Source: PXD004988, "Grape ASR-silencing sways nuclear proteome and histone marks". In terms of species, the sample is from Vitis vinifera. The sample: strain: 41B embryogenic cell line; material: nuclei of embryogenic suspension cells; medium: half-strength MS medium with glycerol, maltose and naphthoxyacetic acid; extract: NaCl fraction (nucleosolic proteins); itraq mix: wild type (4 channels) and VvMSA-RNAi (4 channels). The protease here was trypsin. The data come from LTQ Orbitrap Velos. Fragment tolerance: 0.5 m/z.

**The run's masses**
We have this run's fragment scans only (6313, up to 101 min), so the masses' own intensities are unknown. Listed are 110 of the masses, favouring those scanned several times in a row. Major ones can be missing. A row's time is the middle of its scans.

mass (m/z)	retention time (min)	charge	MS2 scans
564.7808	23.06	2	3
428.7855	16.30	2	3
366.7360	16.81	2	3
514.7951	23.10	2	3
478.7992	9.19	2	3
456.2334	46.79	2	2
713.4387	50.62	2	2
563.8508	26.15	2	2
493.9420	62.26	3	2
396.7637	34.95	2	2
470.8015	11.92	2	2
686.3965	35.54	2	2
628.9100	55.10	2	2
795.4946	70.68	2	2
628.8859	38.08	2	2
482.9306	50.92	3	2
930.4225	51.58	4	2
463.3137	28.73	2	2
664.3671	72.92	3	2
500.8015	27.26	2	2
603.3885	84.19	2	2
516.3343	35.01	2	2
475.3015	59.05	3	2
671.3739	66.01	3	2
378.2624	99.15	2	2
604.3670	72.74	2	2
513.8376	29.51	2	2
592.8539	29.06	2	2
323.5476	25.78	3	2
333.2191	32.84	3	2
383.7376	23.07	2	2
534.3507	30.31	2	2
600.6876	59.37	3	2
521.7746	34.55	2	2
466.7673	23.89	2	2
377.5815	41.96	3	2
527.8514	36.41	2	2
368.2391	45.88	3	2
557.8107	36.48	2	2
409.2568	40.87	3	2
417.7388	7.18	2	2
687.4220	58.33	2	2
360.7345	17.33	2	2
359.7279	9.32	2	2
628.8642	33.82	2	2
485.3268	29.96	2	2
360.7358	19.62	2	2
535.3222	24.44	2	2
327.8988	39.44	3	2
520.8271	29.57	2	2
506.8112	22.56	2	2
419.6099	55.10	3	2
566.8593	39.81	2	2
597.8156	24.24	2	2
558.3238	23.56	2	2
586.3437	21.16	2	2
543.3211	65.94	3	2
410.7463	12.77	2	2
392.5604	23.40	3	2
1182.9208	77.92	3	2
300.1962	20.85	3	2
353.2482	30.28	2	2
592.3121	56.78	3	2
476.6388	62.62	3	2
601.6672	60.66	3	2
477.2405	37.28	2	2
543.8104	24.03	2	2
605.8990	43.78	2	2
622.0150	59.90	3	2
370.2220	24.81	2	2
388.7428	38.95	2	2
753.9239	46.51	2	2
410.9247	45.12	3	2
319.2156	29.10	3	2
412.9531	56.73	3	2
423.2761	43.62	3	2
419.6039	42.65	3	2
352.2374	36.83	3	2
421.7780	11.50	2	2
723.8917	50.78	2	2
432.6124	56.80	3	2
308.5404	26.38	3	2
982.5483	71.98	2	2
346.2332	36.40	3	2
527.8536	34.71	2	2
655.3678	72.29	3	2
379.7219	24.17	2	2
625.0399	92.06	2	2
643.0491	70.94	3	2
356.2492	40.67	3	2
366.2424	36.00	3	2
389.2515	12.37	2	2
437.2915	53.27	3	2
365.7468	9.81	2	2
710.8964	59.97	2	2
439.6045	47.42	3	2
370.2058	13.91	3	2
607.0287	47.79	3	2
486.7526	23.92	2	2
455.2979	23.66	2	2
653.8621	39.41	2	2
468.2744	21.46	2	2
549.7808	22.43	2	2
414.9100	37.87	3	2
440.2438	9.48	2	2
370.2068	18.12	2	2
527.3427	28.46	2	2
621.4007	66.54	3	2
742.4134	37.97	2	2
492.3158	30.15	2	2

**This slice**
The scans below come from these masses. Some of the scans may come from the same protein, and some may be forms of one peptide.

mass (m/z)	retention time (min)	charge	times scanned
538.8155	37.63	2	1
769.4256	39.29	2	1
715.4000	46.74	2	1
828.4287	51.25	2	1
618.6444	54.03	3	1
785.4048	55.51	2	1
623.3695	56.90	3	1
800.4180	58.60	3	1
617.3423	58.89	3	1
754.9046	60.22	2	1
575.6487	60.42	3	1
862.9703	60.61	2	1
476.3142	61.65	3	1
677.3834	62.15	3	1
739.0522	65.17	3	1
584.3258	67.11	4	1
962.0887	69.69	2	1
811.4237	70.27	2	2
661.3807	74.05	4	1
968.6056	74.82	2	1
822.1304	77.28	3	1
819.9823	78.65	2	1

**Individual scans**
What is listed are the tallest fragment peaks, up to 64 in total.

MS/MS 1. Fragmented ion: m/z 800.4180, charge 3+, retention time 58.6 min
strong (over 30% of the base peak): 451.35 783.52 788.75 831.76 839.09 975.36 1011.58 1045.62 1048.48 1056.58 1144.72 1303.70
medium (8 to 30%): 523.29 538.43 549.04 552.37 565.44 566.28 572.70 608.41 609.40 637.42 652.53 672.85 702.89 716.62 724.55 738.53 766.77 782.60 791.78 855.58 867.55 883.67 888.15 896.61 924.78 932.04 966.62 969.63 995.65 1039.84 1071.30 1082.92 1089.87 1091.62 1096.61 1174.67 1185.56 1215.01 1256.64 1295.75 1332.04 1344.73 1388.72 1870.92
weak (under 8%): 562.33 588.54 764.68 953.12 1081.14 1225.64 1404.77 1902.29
Assigned peaks:
mz,ion
451.35,y1
538.43,a2
549.04,y7++
552.37,y2
637.42,b3
652.53,b8++
702.89,b9++
738.53,y4
766.77,b10++
831.76,b11++
855.58,a5
867.55,y5
883.67,b5
924.78,b13++
975.36,b14++
995.65,y6
1011.58,b6
1096.61,y7
1174.67,b7
1225.64,y8
1303.70,b8
1388.72,y9
1404.77,b9
Ranking:
1. (+304.21)-NFAFVQYETQEDATK(+304.21) 99%
From: Serine/arginine-rich splicing factor RS31 (RS31_2, A0A438IF78)

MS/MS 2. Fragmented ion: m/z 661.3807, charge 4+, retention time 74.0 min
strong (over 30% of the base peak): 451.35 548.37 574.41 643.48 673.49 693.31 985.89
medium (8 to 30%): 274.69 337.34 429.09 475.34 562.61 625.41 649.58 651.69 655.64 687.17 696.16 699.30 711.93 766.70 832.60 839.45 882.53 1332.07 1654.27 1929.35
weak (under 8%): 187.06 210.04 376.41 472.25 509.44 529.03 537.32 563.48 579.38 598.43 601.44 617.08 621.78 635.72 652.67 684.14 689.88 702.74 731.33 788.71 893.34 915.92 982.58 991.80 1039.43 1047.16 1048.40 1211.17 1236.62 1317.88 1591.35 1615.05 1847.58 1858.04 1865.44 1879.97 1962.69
Assigned peaks:
mz,ion
274.69,y2++
337.34,b4++
451.35,y1
475.34,b2
537.32,b8++
548.37,y2
574.41,b3
601.44,b9++
643.48,y3-H2O
651.69,b10++
673.49,b4
693.31,b11-H2O++
832.60,y5 or b13++
839.45,b6-H2O
982.58,b16-H2O++
985.89,y15++
991.80,b16++
Ranking:
1. (+304.21)-IGVVPSTDQTTLFFGNLPK(+304.21) 90%
From: RRM domain-containing protein (VitviT2T_022086, A0ABY9DBS5)

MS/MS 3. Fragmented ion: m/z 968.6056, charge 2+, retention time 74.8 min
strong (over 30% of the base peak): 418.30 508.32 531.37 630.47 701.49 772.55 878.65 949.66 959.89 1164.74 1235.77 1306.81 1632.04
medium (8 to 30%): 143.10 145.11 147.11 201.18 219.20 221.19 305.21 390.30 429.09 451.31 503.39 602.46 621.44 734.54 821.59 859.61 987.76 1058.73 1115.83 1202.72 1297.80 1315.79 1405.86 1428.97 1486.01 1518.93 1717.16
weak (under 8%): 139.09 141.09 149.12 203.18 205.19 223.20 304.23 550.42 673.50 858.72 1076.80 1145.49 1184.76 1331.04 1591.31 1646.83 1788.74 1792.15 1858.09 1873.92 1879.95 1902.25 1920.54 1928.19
Assigned peaks:
mz,ion
390.30,a1
418.30,b1
451.31,y1
503.39,a2
508.32,y2
531.37,b2
602.46,a3
621.44,y3
630.47,b3
673.50,a4
701.49,b4
734.54,y4
772.55,b5
821.59,y5
859.61,b6
878.65,y6
949.66,y7
959.89,parent-H2O++
987.76,b7
1058.73,b8
1115.83,b9
1164.74,y9
1184.76,b10-H2O
1202.72,b10
1235.77,y10
1297.80,b11-H2O
1306.81,y11
1315.79,b11
1405.86,y12
1428.97,b12
1486.01,b13
1518.93,y13
Ranking:
1. (+304.21)-LLVAASQAGSLIGK(+304.21) 99%
From: K Homology domain-containing protein (VIT_14s0081g00440, D7TXC7)

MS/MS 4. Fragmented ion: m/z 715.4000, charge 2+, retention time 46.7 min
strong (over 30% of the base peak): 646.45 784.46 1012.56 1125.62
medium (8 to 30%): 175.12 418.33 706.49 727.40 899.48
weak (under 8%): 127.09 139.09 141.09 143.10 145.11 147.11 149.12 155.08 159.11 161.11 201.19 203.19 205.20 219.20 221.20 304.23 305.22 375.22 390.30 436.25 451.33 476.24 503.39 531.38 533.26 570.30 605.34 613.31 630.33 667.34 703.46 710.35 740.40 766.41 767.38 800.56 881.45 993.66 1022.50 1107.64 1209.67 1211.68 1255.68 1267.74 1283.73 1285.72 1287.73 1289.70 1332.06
Assigned peaks:
mz,ion
175.12,y1
304.23,y2
375.22,y3
390.30,a1
418.33,b1
476.24,y4
503.39,a2
531.38,b2
630.33,y6
646.45,b3
703.46,b4
706.49,parent-H2O++
710.35,y7-NH3
727.40,y7
766.41,y8-H2O
767.38,y8-NH3
784.46,y8
800.56,b5
881.45,y9-H2O
899.48,y9
1012.56,y10
1255.68,b10
Ranking:
1. (+304.21)-ILDGPPGTAER 99%
From: K Homology domain-containing protein (VIT_14s0081g00440, D7TXC7)

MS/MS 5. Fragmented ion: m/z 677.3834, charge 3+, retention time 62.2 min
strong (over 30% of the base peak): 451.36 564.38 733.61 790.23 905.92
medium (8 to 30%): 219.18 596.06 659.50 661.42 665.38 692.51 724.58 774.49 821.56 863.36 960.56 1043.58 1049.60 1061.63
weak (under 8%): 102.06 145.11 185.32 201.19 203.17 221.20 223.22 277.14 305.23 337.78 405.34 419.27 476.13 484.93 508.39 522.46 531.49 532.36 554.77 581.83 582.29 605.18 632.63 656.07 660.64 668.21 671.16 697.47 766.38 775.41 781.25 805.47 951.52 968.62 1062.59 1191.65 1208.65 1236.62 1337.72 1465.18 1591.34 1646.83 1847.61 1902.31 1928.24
Assigned peaks:
mz,ion
419.27,b1
451.36,y1
484.93,y5++
522.46,b7-H2O++
531.49,b7++
532.36,b2
564.38,y2
596.06,b8-H2O++
661.42,b3
671.16,parent-H2O+++
692.51,y3
724.58,b10-H2O++
733.61,b10++
774.49,b4
775.41,b4 isotope
790.23,b11++
821.56,y4
951.52,y5-NH3
960.56,b6
968.62,y5
1043.58,b7-H2O
1061.63,b7
1062.59,b7 isotope
1191.65,b8-NH3
1208.65,b8
1337.72,b9
Ranking:
1. (+304.21)-NIELEGTFEQIK(+304.21) isolated at M+1 99%
From: a variant or close relative of C3H1-type domain-containing protein (VitviT2T_007806, A0ABY9BZX6)

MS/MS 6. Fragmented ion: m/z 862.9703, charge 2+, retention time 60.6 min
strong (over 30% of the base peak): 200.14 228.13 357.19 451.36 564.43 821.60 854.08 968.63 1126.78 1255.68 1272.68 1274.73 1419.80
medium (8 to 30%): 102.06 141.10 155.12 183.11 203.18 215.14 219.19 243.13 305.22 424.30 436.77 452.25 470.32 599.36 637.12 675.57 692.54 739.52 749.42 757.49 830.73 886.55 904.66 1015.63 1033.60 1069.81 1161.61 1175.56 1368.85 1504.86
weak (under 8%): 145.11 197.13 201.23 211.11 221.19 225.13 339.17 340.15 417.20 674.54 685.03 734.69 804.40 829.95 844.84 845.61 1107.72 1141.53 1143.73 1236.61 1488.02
Assigned peaks:
mz,ion
200.14,a2
211.11,b2-NH3
228.13,b2
339.17,b3-H2O
340.15,b3-NH3
357.19,b3
451.36,y1
470.32,b4
564.43,y2
599.36,b5
674.54,y3-H2O
675.57,y3-NH3
685.03,y9++
692.54,y3
739.52,b7-H2O
749.42,y10++
757.49,b7
804.40,y4-NH3
821.60,y4
854.08,parent-H2O++
886.55,b8-H2O
968.63,y5
1015.63,b9-H2O
1033.60,b9
1069.81,y6
1126.78,y7
1143.73,b10-H2O
1161.61,b10
1255.68,y8
1274.73,b11
1368.85,y9
Ranking:
1. NIELEGTFEQIK(+304.21) 99%
From: a variant or close relative of C3H1-type domain-containing protein (VitviT2T_007806, A0ABY9BZX6)

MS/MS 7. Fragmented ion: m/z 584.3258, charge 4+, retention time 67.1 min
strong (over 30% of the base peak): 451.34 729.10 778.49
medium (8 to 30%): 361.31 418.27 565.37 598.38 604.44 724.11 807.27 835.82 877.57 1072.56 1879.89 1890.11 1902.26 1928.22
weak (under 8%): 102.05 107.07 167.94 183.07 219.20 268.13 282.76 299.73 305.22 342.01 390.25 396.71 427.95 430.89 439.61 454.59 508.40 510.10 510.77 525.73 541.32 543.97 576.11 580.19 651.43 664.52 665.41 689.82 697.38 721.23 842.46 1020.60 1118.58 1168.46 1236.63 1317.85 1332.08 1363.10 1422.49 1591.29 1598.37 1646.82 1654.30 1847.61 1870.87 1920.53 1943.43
Assigned peaks:
mz,ion
299.73,y2++
361.31,b4++
418.27,b1
451.34,y1
565.37,b2
598.38,y2
664.52,b3
665.41,b3 isotope
729.10,y10++
778.49,b5 or y11++
807.27,y12++
835.82,y13++
842.46,y4
877.57,b6
1072.56,y6
Ranking:
1. (+304.21)-IFVGGVPSTVTEDEFK(+304.21) isolated at M+1 99%
From: RRM domain-containing protein (VitviT2T_030036, A0ABY9DZZ7)

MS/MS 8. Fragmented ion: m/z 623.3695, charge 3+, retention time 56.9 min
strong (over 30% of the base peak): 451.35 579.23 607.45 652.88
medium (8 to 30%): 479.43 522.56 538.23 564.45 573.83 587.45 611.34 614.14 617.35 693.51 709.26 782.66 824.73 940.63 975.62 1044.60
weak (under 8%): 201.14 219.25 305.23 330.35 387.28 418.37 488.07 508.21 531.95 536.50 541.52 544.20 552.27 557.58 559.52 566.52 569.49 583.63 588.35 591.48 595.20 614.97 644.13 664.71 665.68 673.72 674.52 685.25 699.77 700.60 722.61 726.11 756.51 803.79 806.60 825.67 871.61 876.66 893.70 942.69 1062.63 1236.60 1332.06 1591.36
Assigned peaks:
mz,ion
418.37,b1
451.35,y1
479.43,b6-H2O++
531.95,b7++
564.45,y2
579.23,b8-H2O++
617.35,parent-H2O+++
652.88,b9++
693.51,y3
700.60,b10-H2O++
709.26,b10++
726.11,y10++
806.60,y4
893.70,y5
975.62,b6
1044.60,b7-H2O
1062.63,b7
Ranking:
1. (+304.21)-LNNETVSIELK(+304.21) 99%
From: Small nuclear ribonucleoprotein Sm D1 (VIT_07s0104g00160, D7TPE2)

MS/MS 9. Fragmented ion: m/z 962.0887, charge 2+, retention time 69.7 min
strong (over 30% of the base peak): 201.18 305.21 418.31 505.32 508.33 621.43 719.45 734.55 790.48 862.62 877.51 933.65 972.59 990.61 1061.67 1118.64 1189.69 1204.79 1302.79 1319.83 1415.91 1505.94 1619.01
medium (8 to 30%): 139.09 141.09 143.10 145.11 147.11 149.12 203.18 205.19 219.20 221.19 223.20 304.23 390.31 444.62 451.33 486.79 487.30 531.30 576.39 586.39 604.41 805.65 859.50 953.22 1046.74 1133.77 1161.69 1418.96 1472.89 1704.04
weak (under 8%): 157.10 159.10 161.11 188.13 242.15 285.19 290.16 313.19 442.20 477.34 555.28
Assigned peaks:
mz,ion
390.31,a1
418.31,b1
451.33,y1
477.34,a2
487.30,b2-H2O
505.32,b2
508.33,y2
576.39,a3
586.39,b3-H2O
604.41,b3
621.43,y3
719.45,b4
734.55,y4
790.48,b5
805.65,y5
859.50,b6-H2O
862.62,y6
877.51,b6
933.65,y7
953.22,parent-H2O++
972.59,b7-H2O
990.61,b7
1046.74,y8
1061.67,b8
1118.64,b9
1133.77,y9
1161.69,a10
1189.69,b10
1204.79,y10
1302.79,b11
1319.83,y11
1415.91,b12
1418.96,y12
1472.89,b13
1505.94,y13
Ranking:
1. (+304.21)-ISVDASLAGAIIGK(+304.21) 99%
From: C3H1-type domain-containing protein (VitviT2T_007806, A0ABY9BZX6)

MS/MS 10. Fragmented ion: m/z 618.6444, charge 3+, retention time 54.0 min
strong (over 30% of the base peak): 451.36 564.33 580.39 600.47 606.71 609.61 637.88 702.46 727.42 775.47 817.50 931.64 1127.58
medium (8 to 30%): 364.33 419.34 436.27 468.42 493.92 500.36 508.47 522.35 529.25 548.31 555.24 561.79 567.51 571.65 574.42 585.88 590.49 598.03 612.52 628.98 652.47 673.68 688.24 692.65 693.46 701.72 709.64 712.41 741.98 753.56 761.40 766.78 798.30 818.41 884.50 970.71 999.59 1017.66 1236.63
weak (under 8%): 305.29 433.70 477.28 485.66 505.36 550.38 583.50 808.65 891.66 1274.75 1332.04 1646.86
Assigned peaks:
mz,ion
364.33,y3++
433.70,b5-H2O++
436.27,b1
451.36,y1
485.66,y5++
500.36,b6++
505.36,b2-H2O
555.24,b7-H2O++
564.33,b7++
580.39,y2
628.98,b8-H2O++
637.88,b8++
652.47,b3
693.46,b9-H2O++
702.46,b9++
727.42,y3
753.56,b4
884.50,b5
999.59,b6
1127.58,b7
1274.75,b8
Ranking:
1. (+304.21)-MSETMDQFEK(+304.21) 99%
From: ESCRT-related protein CHMP1B (VitviT2T_013278, A0ABY9CGI9)

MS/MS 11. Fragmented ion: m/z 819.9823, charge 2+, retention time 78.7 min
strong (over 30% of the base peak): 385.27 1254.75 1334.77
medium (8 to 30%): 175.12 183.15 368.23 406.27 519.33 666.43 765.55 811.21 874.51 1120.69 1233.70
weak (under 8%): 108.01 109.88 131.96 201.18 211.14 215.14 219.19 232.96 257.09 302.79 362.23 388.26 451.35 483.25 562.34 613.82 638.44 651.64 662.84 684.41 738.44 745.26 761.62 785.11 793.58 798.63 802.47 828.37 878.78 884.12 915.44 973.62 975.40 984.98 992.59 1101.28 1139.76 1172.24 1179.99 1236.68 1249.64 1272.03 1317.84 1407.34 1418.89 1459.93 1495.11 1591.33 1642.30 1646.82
Assigned peaks:
mz,ion
175.12,y1
368.23,y3-NH3
385.27,y3
406.27,b1
483.25,y4-NH3
519.33,b2
638.44,a3
666.43,b3
765.55,b4
811.21,parent-H2O++
874.51,y7
973.62,y8
992.59,b6
1120.69,y9
1139.76,b7
1233.70,y10
1236.68,b8-H2O
1254.75,b8
1334.77,b9-NH3
Ranking:
1. (+304.21)-TLFVINFDPIR 90%
From: Serine/arginine-rich splicing factor RS31 (RS31_2, A0A438IF78)

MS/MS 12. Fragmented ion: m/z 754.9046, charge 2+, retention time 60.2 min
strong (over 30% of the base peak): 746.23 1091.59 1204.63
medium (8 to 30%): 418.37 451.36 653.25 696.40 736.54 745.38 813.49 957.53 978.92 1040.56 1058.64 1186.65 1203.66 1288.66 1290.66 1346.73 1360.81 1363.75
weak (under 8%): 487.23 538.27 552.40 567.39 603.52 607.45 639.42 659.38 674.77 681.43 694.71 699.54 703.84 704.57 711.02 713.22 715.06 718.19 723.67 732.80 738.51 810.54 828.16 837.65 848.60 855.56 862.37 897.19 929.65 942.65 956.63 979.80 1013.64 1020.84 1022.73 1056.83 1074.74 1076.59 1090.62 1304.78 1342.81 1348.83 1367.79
Assigned peaks:
mz,ion
418.37,b1
451.36,y1
552.40,y2
567.39,b2
681.43,y3-H2O
696.40,b3
699.54,y3
746.23,parent-H2O++
810.54,b4
813.49,y4
942.65,y5
957.53,b5
1040.56,b6-H2O
1058.64,b6
1091.59,y6
Ranking:
1. (+304.21)-LC(+45.99)ENFTK(+304.21) 98%
From: C3H1-type domain-containing protein (VitviT2T_007806, A0ABY9BZX6)

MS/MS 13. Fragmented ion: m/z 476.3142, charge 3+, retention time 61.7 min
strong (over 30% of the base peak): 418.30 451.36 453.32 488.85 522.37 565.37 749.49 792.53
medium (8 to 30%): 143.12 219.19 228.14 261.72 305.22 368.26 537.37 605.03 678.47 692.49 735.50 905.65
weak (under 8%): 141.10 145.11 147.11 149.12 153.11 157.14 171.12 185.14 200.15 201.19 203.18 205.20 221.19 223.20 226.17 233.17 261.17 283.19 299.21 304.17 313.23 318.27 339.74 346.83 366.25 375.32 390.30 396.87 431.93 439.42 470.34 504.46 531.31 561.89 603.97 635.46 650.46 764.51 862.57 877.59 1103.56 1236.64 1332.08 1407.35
Assigned peaks:
mz,ion
261.72,y2++
283.19,b2++
318.27,y3++
339.74,b3++
346.83,y4++
368.26,b4++
375.32,y5++
390.30,a1
396.87,b5++
418.30,b1
451.36,y1
453.32,b6++
470.34,parent-H2O+++
488.85,b7++
522.37,y2
537.37,a2
565.37,b2
635.46,y3
650.46,a3
678.47,b3
692.49,y4
735.50,b4
749.49,y5
792.53,b5
862.57,y6
905.65,b6
Ranking:
1. (+304.21)-IFIGGLAK(+304.21) 90%
From: RRM domain-containing protein (VitviT2T_030036, A0ABY9DZZ7)

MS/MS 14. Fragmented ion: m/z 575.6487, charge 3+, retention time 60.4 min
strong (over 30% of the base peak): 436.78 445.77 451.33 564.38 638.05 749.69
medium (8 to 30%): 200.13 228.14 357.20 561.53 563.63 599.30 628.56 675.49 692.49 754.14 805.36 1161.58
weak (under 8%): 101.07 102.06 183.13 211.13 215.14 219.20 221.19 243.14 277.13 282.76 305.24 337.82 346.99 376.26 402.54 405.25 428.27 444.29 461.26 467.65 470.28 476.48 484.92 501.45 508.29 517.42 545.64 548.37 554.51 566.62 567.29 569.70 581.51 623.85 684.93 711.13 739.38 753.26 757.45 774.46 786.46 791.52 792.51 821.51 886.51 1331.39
The same neutral mass as scan 6, at another charge and at about the same time. Recurring here: scan 6's b7, b10, y1, y2, y3, y4, y9++ and y10++.
Assigned peaks:
mz,ion
200.13,a2
211.13,b2-NH3
228.14,b2
282.76,y2++
357.20,b3
451.33,y1
470.28,b4
484.92,y5++
508.29,b9-H2O++
517.42,b9++
563.63,y7++
564.38,y2
599.30,b5
628.56,y8++
638.05,b11++
675.49,y3-NH3
684.93,y9++
692.49,y3
739.38,b7-H2O
749.69,y10++
757.45,b7
821.51,y4
886.51,b8-H2O
1161.58,b10
Ranking:
1. NIELEGTFEQIK(+304.21) 99%
From: a variant or close relative of C3H1-type domain-containing protein (VitviT2T_007806, A0ABY9BZX6)

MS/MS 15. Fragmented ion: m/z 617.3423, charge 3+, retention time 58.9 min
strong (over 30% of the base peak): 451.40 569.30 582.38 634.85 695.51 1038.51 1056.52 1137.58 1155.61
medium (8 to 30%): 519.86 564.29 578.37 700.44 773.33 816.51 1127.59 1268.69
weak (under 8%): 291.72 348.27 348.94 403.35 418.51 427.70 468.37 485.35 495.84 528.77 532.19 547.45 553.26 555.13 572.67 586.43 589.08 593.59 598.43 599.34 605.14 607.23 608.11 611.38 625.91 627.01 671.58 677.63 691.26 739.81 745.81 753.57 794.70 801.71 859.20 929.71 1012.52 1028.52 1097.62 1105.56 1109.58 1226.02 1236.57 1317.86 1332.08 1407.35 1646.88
Assigned peaks:
mz,ion
348.27,y3++
451.40,y1
519.86,b7-H2O++
528.77,b7++
564.29,y2-H2O
569.30,b8-H2O++
578.37,b8++
582.38,y2
611.38,parent-H2O+++
625.91,b9-H2O++
634.85,b9++
695.51,y3
700.44,b10++
1028.52,a7
1038.51,b7-H2O
1056.52,b7
1097.62,y7
1127.59,a8
1137.58,b8-H2O
1155.61,b8
1268.69,b9
Ranking:
1. (+304.21)-YGDITDSVIMK(+304.21) 99%
From: RRM domain-containing protein (VitviT2T_030036, A0ABY9DZZ7)

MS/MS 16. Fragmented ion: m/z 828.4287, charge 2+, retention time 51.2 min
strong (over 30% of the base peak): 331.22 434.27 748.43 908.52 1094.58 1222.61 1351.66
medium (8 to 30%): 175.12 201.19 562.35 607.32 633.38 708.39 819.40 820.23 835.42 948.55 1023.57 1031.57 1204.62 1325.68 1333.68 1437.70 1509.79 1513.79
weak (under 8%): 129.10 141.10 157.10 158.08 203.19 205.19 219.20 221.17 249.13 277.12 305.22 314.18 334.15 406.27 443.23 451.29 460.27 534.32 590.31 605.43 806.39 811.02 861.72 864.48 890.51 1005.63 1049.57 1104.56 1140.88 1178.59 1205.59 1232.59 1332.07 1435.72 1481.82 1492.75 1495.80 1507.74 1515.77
Assigned peaks:
mz,ion
157.10,y1-H2O
158.08,y1-NH3
175.12,y1
314.18,y3-NH3
331.22,y3
406.27,a1
434.27,b1
443.23,y4-NH3
460.27,y4
534.32,a2
562.35,b2
590.31,y5-NH3
605.43,a3
607.32,y5
633.38,b3
708.39,y6
748.43,b4
819.40,parent-H2O++
835.42,b5
890.51,y8-H2O
908.52,y8
948.55,b6
1005.63,y9-H2O
1023.57,y9
1031.57,b7-H2O
1049.57,b7
1094.58,y10
1178.59,b8-H2O
1204.62,y11-H2O
1222.61,y11
1325.68,b9
1481.82,b11
Ranking:
1. (+304.21)-EQADSLTFEGVR 99%
From: DEK-C domain-containing protein (VitviT2T_027095, A0ABY9DS46)

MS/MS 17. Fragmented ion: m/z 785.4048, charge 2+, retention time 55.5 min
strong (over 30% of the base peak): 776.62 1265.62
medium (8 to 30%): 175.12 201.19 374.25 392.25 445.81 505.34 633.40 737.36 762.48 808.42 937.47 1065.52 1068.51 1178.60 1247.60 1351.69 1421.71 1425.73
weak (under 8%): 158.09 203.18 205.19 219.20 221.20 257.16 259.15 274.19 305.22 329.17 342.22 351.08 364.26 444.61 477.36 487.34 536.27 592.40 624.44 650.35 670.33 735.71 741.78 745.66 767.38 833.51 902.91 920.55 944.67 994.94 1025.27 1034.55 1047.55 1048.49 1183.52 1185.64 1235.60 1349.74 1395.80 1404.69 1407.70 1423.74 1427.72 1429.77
Assigned peaks:
mz,ion
158.09,y1-NH3
175.12,y1
257.16,y2-NH3
274.19,y2
364.26,a1
392.25,b1
477.36,a2
487.34,b2-H2O
505.34,b2
536.27,y4
633.40,b3
650.35,y5
737.36,y6
762.48,b4
776.62,parent-H2O++
808.42,y7
833.51,b5
920.55,b6
937.47,y8
1034.55,b7
1047.55,y9-H2O
1048.49,y9-NH3
1065.52,y9
1178.60,y10
1183.52,b8
1395.80,b10
Ranking:
1. (+304.21)-SIQEASNC(+45.99)IVR 99%
From: K Homology domain-containing protein (VIT_14s0081g00440, D7TXC7)

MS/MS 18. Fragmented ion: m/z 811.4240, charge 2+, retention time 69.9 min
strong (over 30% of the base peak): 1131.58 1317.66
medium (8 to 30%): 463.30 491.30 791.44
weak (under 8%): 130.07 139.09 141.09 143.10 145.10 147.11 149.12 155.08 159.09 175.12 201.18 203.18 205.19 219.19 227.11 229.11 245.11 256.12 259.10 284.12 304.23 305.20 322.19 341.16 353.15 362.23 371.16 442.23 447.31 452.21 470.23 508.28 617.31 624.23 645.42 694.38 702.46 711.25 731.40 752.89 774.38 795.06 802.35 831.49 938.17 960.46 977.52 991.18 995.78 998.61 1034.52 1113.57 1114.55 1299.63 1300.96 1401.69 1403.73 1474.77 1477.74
Assigned peaks:
mz,ion
159.09,imm(W)
175.12,y1
304.23,y2-H2O
305.20,y2-NH3
322.19,y2
463.30,a1
491.30,b1
508.28,y4
774.38,y7-NH3
791.44,y7
802.35,parent-H2O++
831.49,b4
977.52,y8
1034.52,y9
1131.58,y10
Ranking:
1. (+304.21)-WPGWPGESVFR 99%
From: K Homology domain-containing protein (VIT_14s0081g00440, D7TXC7)

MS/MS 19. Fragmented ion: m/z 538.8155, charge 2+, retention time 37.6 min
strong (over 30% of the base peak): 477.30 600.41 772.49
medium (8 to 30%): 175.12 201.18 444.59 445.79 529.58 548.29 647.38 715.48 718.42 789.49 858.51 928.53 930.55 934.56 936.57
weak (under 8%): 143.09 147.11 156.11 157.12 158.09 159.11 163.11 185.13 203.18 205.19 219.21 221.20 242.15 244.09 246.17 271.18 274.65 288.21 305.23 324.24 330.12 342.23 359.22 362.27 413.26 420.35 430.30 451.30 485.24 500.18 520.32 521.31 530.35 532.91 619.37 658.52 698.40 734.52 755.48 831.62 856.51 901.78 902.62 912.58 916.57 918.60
Assigned peaks:
mz,ion
157.12,y1-H2O
175.12,y1
271.18,y2-NH3
288.21,y2
342.23,y3-NH3
359.22,y3
362.27,b1
413.26,y4-NH3
430.30,y4
477.30,b2
520.32,a3
548.29,b3
600.41,y6
619.37,a4
647.38,b4
698.40,y7-NH3
715.48,y7
718.42,b5
772.49,b6-NH3
789.49,b6
902.62,b7
Ranking:
1. (+304.21)-GDAVAAIR 90%
From: Nascent polypeptide-associated complex subunit alpha-like UBA domain-containing protein (CK203_059791, A0A438GB13)

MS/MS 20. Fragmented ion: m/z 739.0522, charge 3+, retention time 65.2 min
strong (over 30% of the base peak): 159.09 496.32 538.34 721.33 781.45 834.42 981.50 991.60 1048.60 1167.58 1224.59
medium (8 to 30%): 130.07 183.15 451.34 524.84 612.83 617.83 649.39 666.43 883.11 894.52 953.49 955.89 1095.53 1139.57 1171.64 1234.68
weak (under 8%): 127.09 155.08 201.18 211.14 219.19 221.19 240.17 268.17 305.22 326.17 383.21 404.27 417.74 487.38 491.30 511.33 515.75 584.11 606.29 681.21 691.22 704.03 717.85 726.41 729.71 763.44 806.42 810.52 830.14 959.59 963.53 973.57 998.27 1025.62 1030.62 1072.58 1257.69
Assigned peaks:
mz,ion
159.09,imm(W)
451.34,y1
491.30,b2
496.32,y6++
524.84,y7++
538.34,y2
606.29,b3
612.83,b8++
617.83,y8++
649.39,y3-NH3
666.43,y3
717.85,b10++
721.33,b4
763.44,y4-H2O
781.45,y4
806.42,a5
834.42,b5
883.11,b13++
894.52,y5
953.49,a6
963.53,b6-H2O
973.57,y6-H2O
981.50,b6
991.60,y6
1030.62,y7-H2O
1048.60,y7
1139.57,a7
1167.58,b7
1224.59,b8
1234.68,y8
Ranking:
1. (+304.21)-GEDDLFWGPIDQSK(+304.21) 99%
From: GYF domain-containing protein (VitviT2T_027718, A0ABY9DUQ6)

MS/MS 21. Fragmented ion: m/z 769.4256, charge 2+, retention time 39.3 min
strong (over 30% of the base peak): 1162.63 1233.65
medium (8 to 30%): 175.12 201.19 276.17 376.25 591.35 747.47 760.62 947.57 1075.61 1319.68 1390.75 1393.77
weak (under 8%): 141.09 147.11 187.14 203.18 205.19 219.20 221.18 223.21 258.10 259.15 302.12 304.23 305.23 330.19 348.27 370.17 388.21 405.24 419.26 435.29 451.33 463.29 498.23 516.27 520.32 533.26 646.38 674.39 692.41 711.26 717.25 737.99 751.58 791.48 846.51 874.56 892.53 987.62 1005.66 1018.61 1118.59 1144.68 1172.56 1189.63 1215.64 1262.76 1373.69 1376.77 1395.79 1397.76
Assigned peaks:
mz,ion
175.12,y1
258.10,y2-H2O
259.15,y2-NH3
276.17,y2
348.27,a1
376.25,b1
388.21,y3-NH3
405.24,y3
435.29,a2
463.29,b2
516.27,y4-NH3
520.32,b3
533.26,y4
591.35,b4
646.38,y5
674.39,b5-H2O
692.41,b5
747.47,y6
760.62,parent-H2O++
791.48,b6
846.51,y7
874.56,b7-H2O
892.53,b7
947.57,y8
987.62,b8-H2O
1005.66,b8
1018.61,y9
1075.61,y10
1144.68,y11-H2O
1162.63,y11
1262.76,b10
Ranking:
1. (+304.21)-ASGATVTIQETR 99%
From: K Homology domain-containing protein (VIT_14s0081g00440, D7TXC7)

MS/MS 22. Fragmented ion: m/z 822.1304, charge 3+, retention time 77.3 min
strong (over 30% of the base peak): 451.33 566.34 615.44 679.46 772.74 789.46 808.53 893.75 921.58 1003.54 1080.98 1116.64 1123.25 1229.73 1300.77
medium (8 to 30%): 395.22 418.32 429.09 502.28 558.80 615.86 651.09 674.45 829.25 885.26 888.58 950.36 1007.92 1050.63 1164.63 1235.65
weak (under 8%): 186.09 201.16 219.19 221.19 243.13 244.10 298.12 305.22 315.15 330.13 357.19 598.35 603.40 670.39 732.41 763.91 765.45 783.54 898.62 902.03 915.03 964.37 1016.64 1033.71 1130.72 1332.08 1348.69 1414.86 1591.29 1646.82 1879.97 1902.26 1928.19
Assigned peaks:
mz,ion
395.22,b5++
418.32,b1
451.33,y1
502.28,b7++
558.80,b8++
566.34,y2
603.40,b3
615.44,b9++
651.09,b10++
674.45,b4
679.46,y3
772.74,b12++
789.46,b5
808.53,y4
829.25,b13++
888.58,b6
893.75,b14++
921.58,y5
950.36,b15++
1003.54,b7
1007.92,b16++
1050.63,y6
1116.64,b8
1164.63,y7
1229.73,b9
1235.65,y8
1300.77,b10
1348.69,y9
1414.86,b11
Ranking:
1. (+304.21)-INAADVDIIANELELDK(+304.21) 99%
From: Nascent polypeptide-associated complex subunit alpha-like UBA domain-containing protein (CK203_059791, A0A438GB13)

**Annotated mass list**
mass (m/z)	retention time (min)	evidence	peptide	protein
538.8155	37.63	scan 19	(+304.21)-GDAVAAIR	Nascent polypeptide-associated complex subunit alpha-like UBA domain-containing protein (A0A438GB13)
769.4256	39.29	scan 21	(+304.21)-ASGATVTIQETR	K Homology domain-containing protein (D7TXC7)
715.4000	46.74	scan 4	(+304.21)-ILDGPPGTAER	K Homology domain-containing protein (D7TXC7)
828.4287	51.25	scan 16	(+304.21)-EQADSLTFEGVR	DEK-C domain-containing protein (A0ABY9DS46)
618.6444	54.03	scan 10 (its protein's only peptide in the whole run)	(+304.21)-MSETMDQFEK(+304.21)	ESCRT-related protein CHMP1B (A0ABY9CGI9) (rests on one peptide)
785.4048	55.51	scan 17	(+304.21)-SIQEASNC(+45.99)IVR	K Homology domain-containing protein (D7TXC7)
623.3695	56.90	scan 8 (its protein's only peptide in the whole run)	(+304.21)-LNNETVSIELK(+304.21)	Small nuclear ribonucleoprotein Sm D1 (D7TPE2) (rests on one peptide)
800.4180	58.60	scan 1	(+304.21)-NFAFVQYETQEDATK(+304.21)	Serine/arginine-rich splicing factor RS31 (A0A438IF78)
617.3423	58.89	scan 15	(+304.21)-YGDITDSVIMK(+304.21)	RRM domain-containing protein (A0ABY9DZZ7)
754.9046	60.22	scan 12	(+304.21)-LC(+45.99)ENFTK(+304.21)	C3H1-type domain-containing protein (A0ABY9BZX6)
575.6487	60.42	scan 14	NIELEGTFEQIK(+304.21)	a variant or close relative of C3H1-type domain-containing protein (A0ABY9BZX6)
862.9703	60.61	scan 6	NIELEGTFEQIK(+304.21)	a variant or close relative of C3H1-type domain-containing protein (A0ABY9BZX6)
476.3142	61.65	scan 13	(+304.21)-IFIGGLAK(+304.21)	RRM domain-containing protein (A0ABY9DZZ7)
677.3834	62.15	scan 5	(+304.21)-NIELEGTFEQIK(+304.21) isolated at M+1	a variant or close relative of C3H1-type domain-containing protein (A0ABY9BZX6)
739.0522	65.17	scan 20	(+304.21)-GEDDLFWGPIDQSK(+304.21)	GYF domain-containing protein (A0ABY9DUQ6)
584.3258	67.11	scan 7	(+304.21)-IFVGGVPSTVTEDEFK(+304.21) isolated at M+1	RRM domain-containing protein (A0ABY9DZZ7)
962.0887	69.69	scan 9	(+304.21)-ISVDASLAGAIIGK(+304.21)	C3H1-type domain-containing protein (A0ABY9BZX6)
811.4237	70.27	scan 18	(+304.21)-WPGWPGESVFR	K Homology domain-containing protein (D7TXC7)
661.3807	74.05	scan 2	(+304.21)-IGVVPSTDQTTLFFGNLPK(+304.21)	RRM domain-containing protein (A0ABY9DBS5)
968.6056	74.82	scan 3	(+304.21)-LLVAASQAGSLIGK(+304.21)	K Homology domain-containing protein (D7TXC7)
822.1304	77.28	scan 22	(+304.21)-INAADVDIIANELELDK(+304.21)	Nascent polypeptide-associated complex subunit alpha-like UBA domain-containing protein (A0A438GB13)
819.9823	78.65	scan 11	(+304.21)-TLFVINFDPIR	Serine/arginine-rich splicing factor RS31 (A0A438IF78)

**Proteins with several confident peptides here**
- Scans 1 and 11: 2 peptides of Serine/arginine-rich splicing factor RS31 (RS31_2, A0A438IF78). These scans cover residues 200-210 and 234-248 of its 347 residues.
- Scans 3, 4, 17, 18 and 21: 5 peptides of K Homology domain-containing protein (VIT_14s0081g00440, D7TXC7). These scans cover residues 110-120, 152-162, 211-224, 231-241 and 417-428 of its 511 residues.
- Scans 5, 6, 9, 12 and 14: 3 peptides of C3H1-type domain-containing protein (VitviT2T_007806, A0ABY9BZX6) or of its close relatives.
- Scans 7, 13 and 15: 3 peptides of RRM domain-containing protein (VitviT2T_030036, A0ABY9DZZ7). These scans cover residues 21-28, 42-52 and 109-124 of its 348 residues.
- Scans 19 and 22: 2 peptides of Nascent polypeptide-associated complex subunit alpha-like UBA domain-containing protein (CK203_059791, A0A438GB13). These scans cover residues 155-171 and 183-190 of its 194 residues.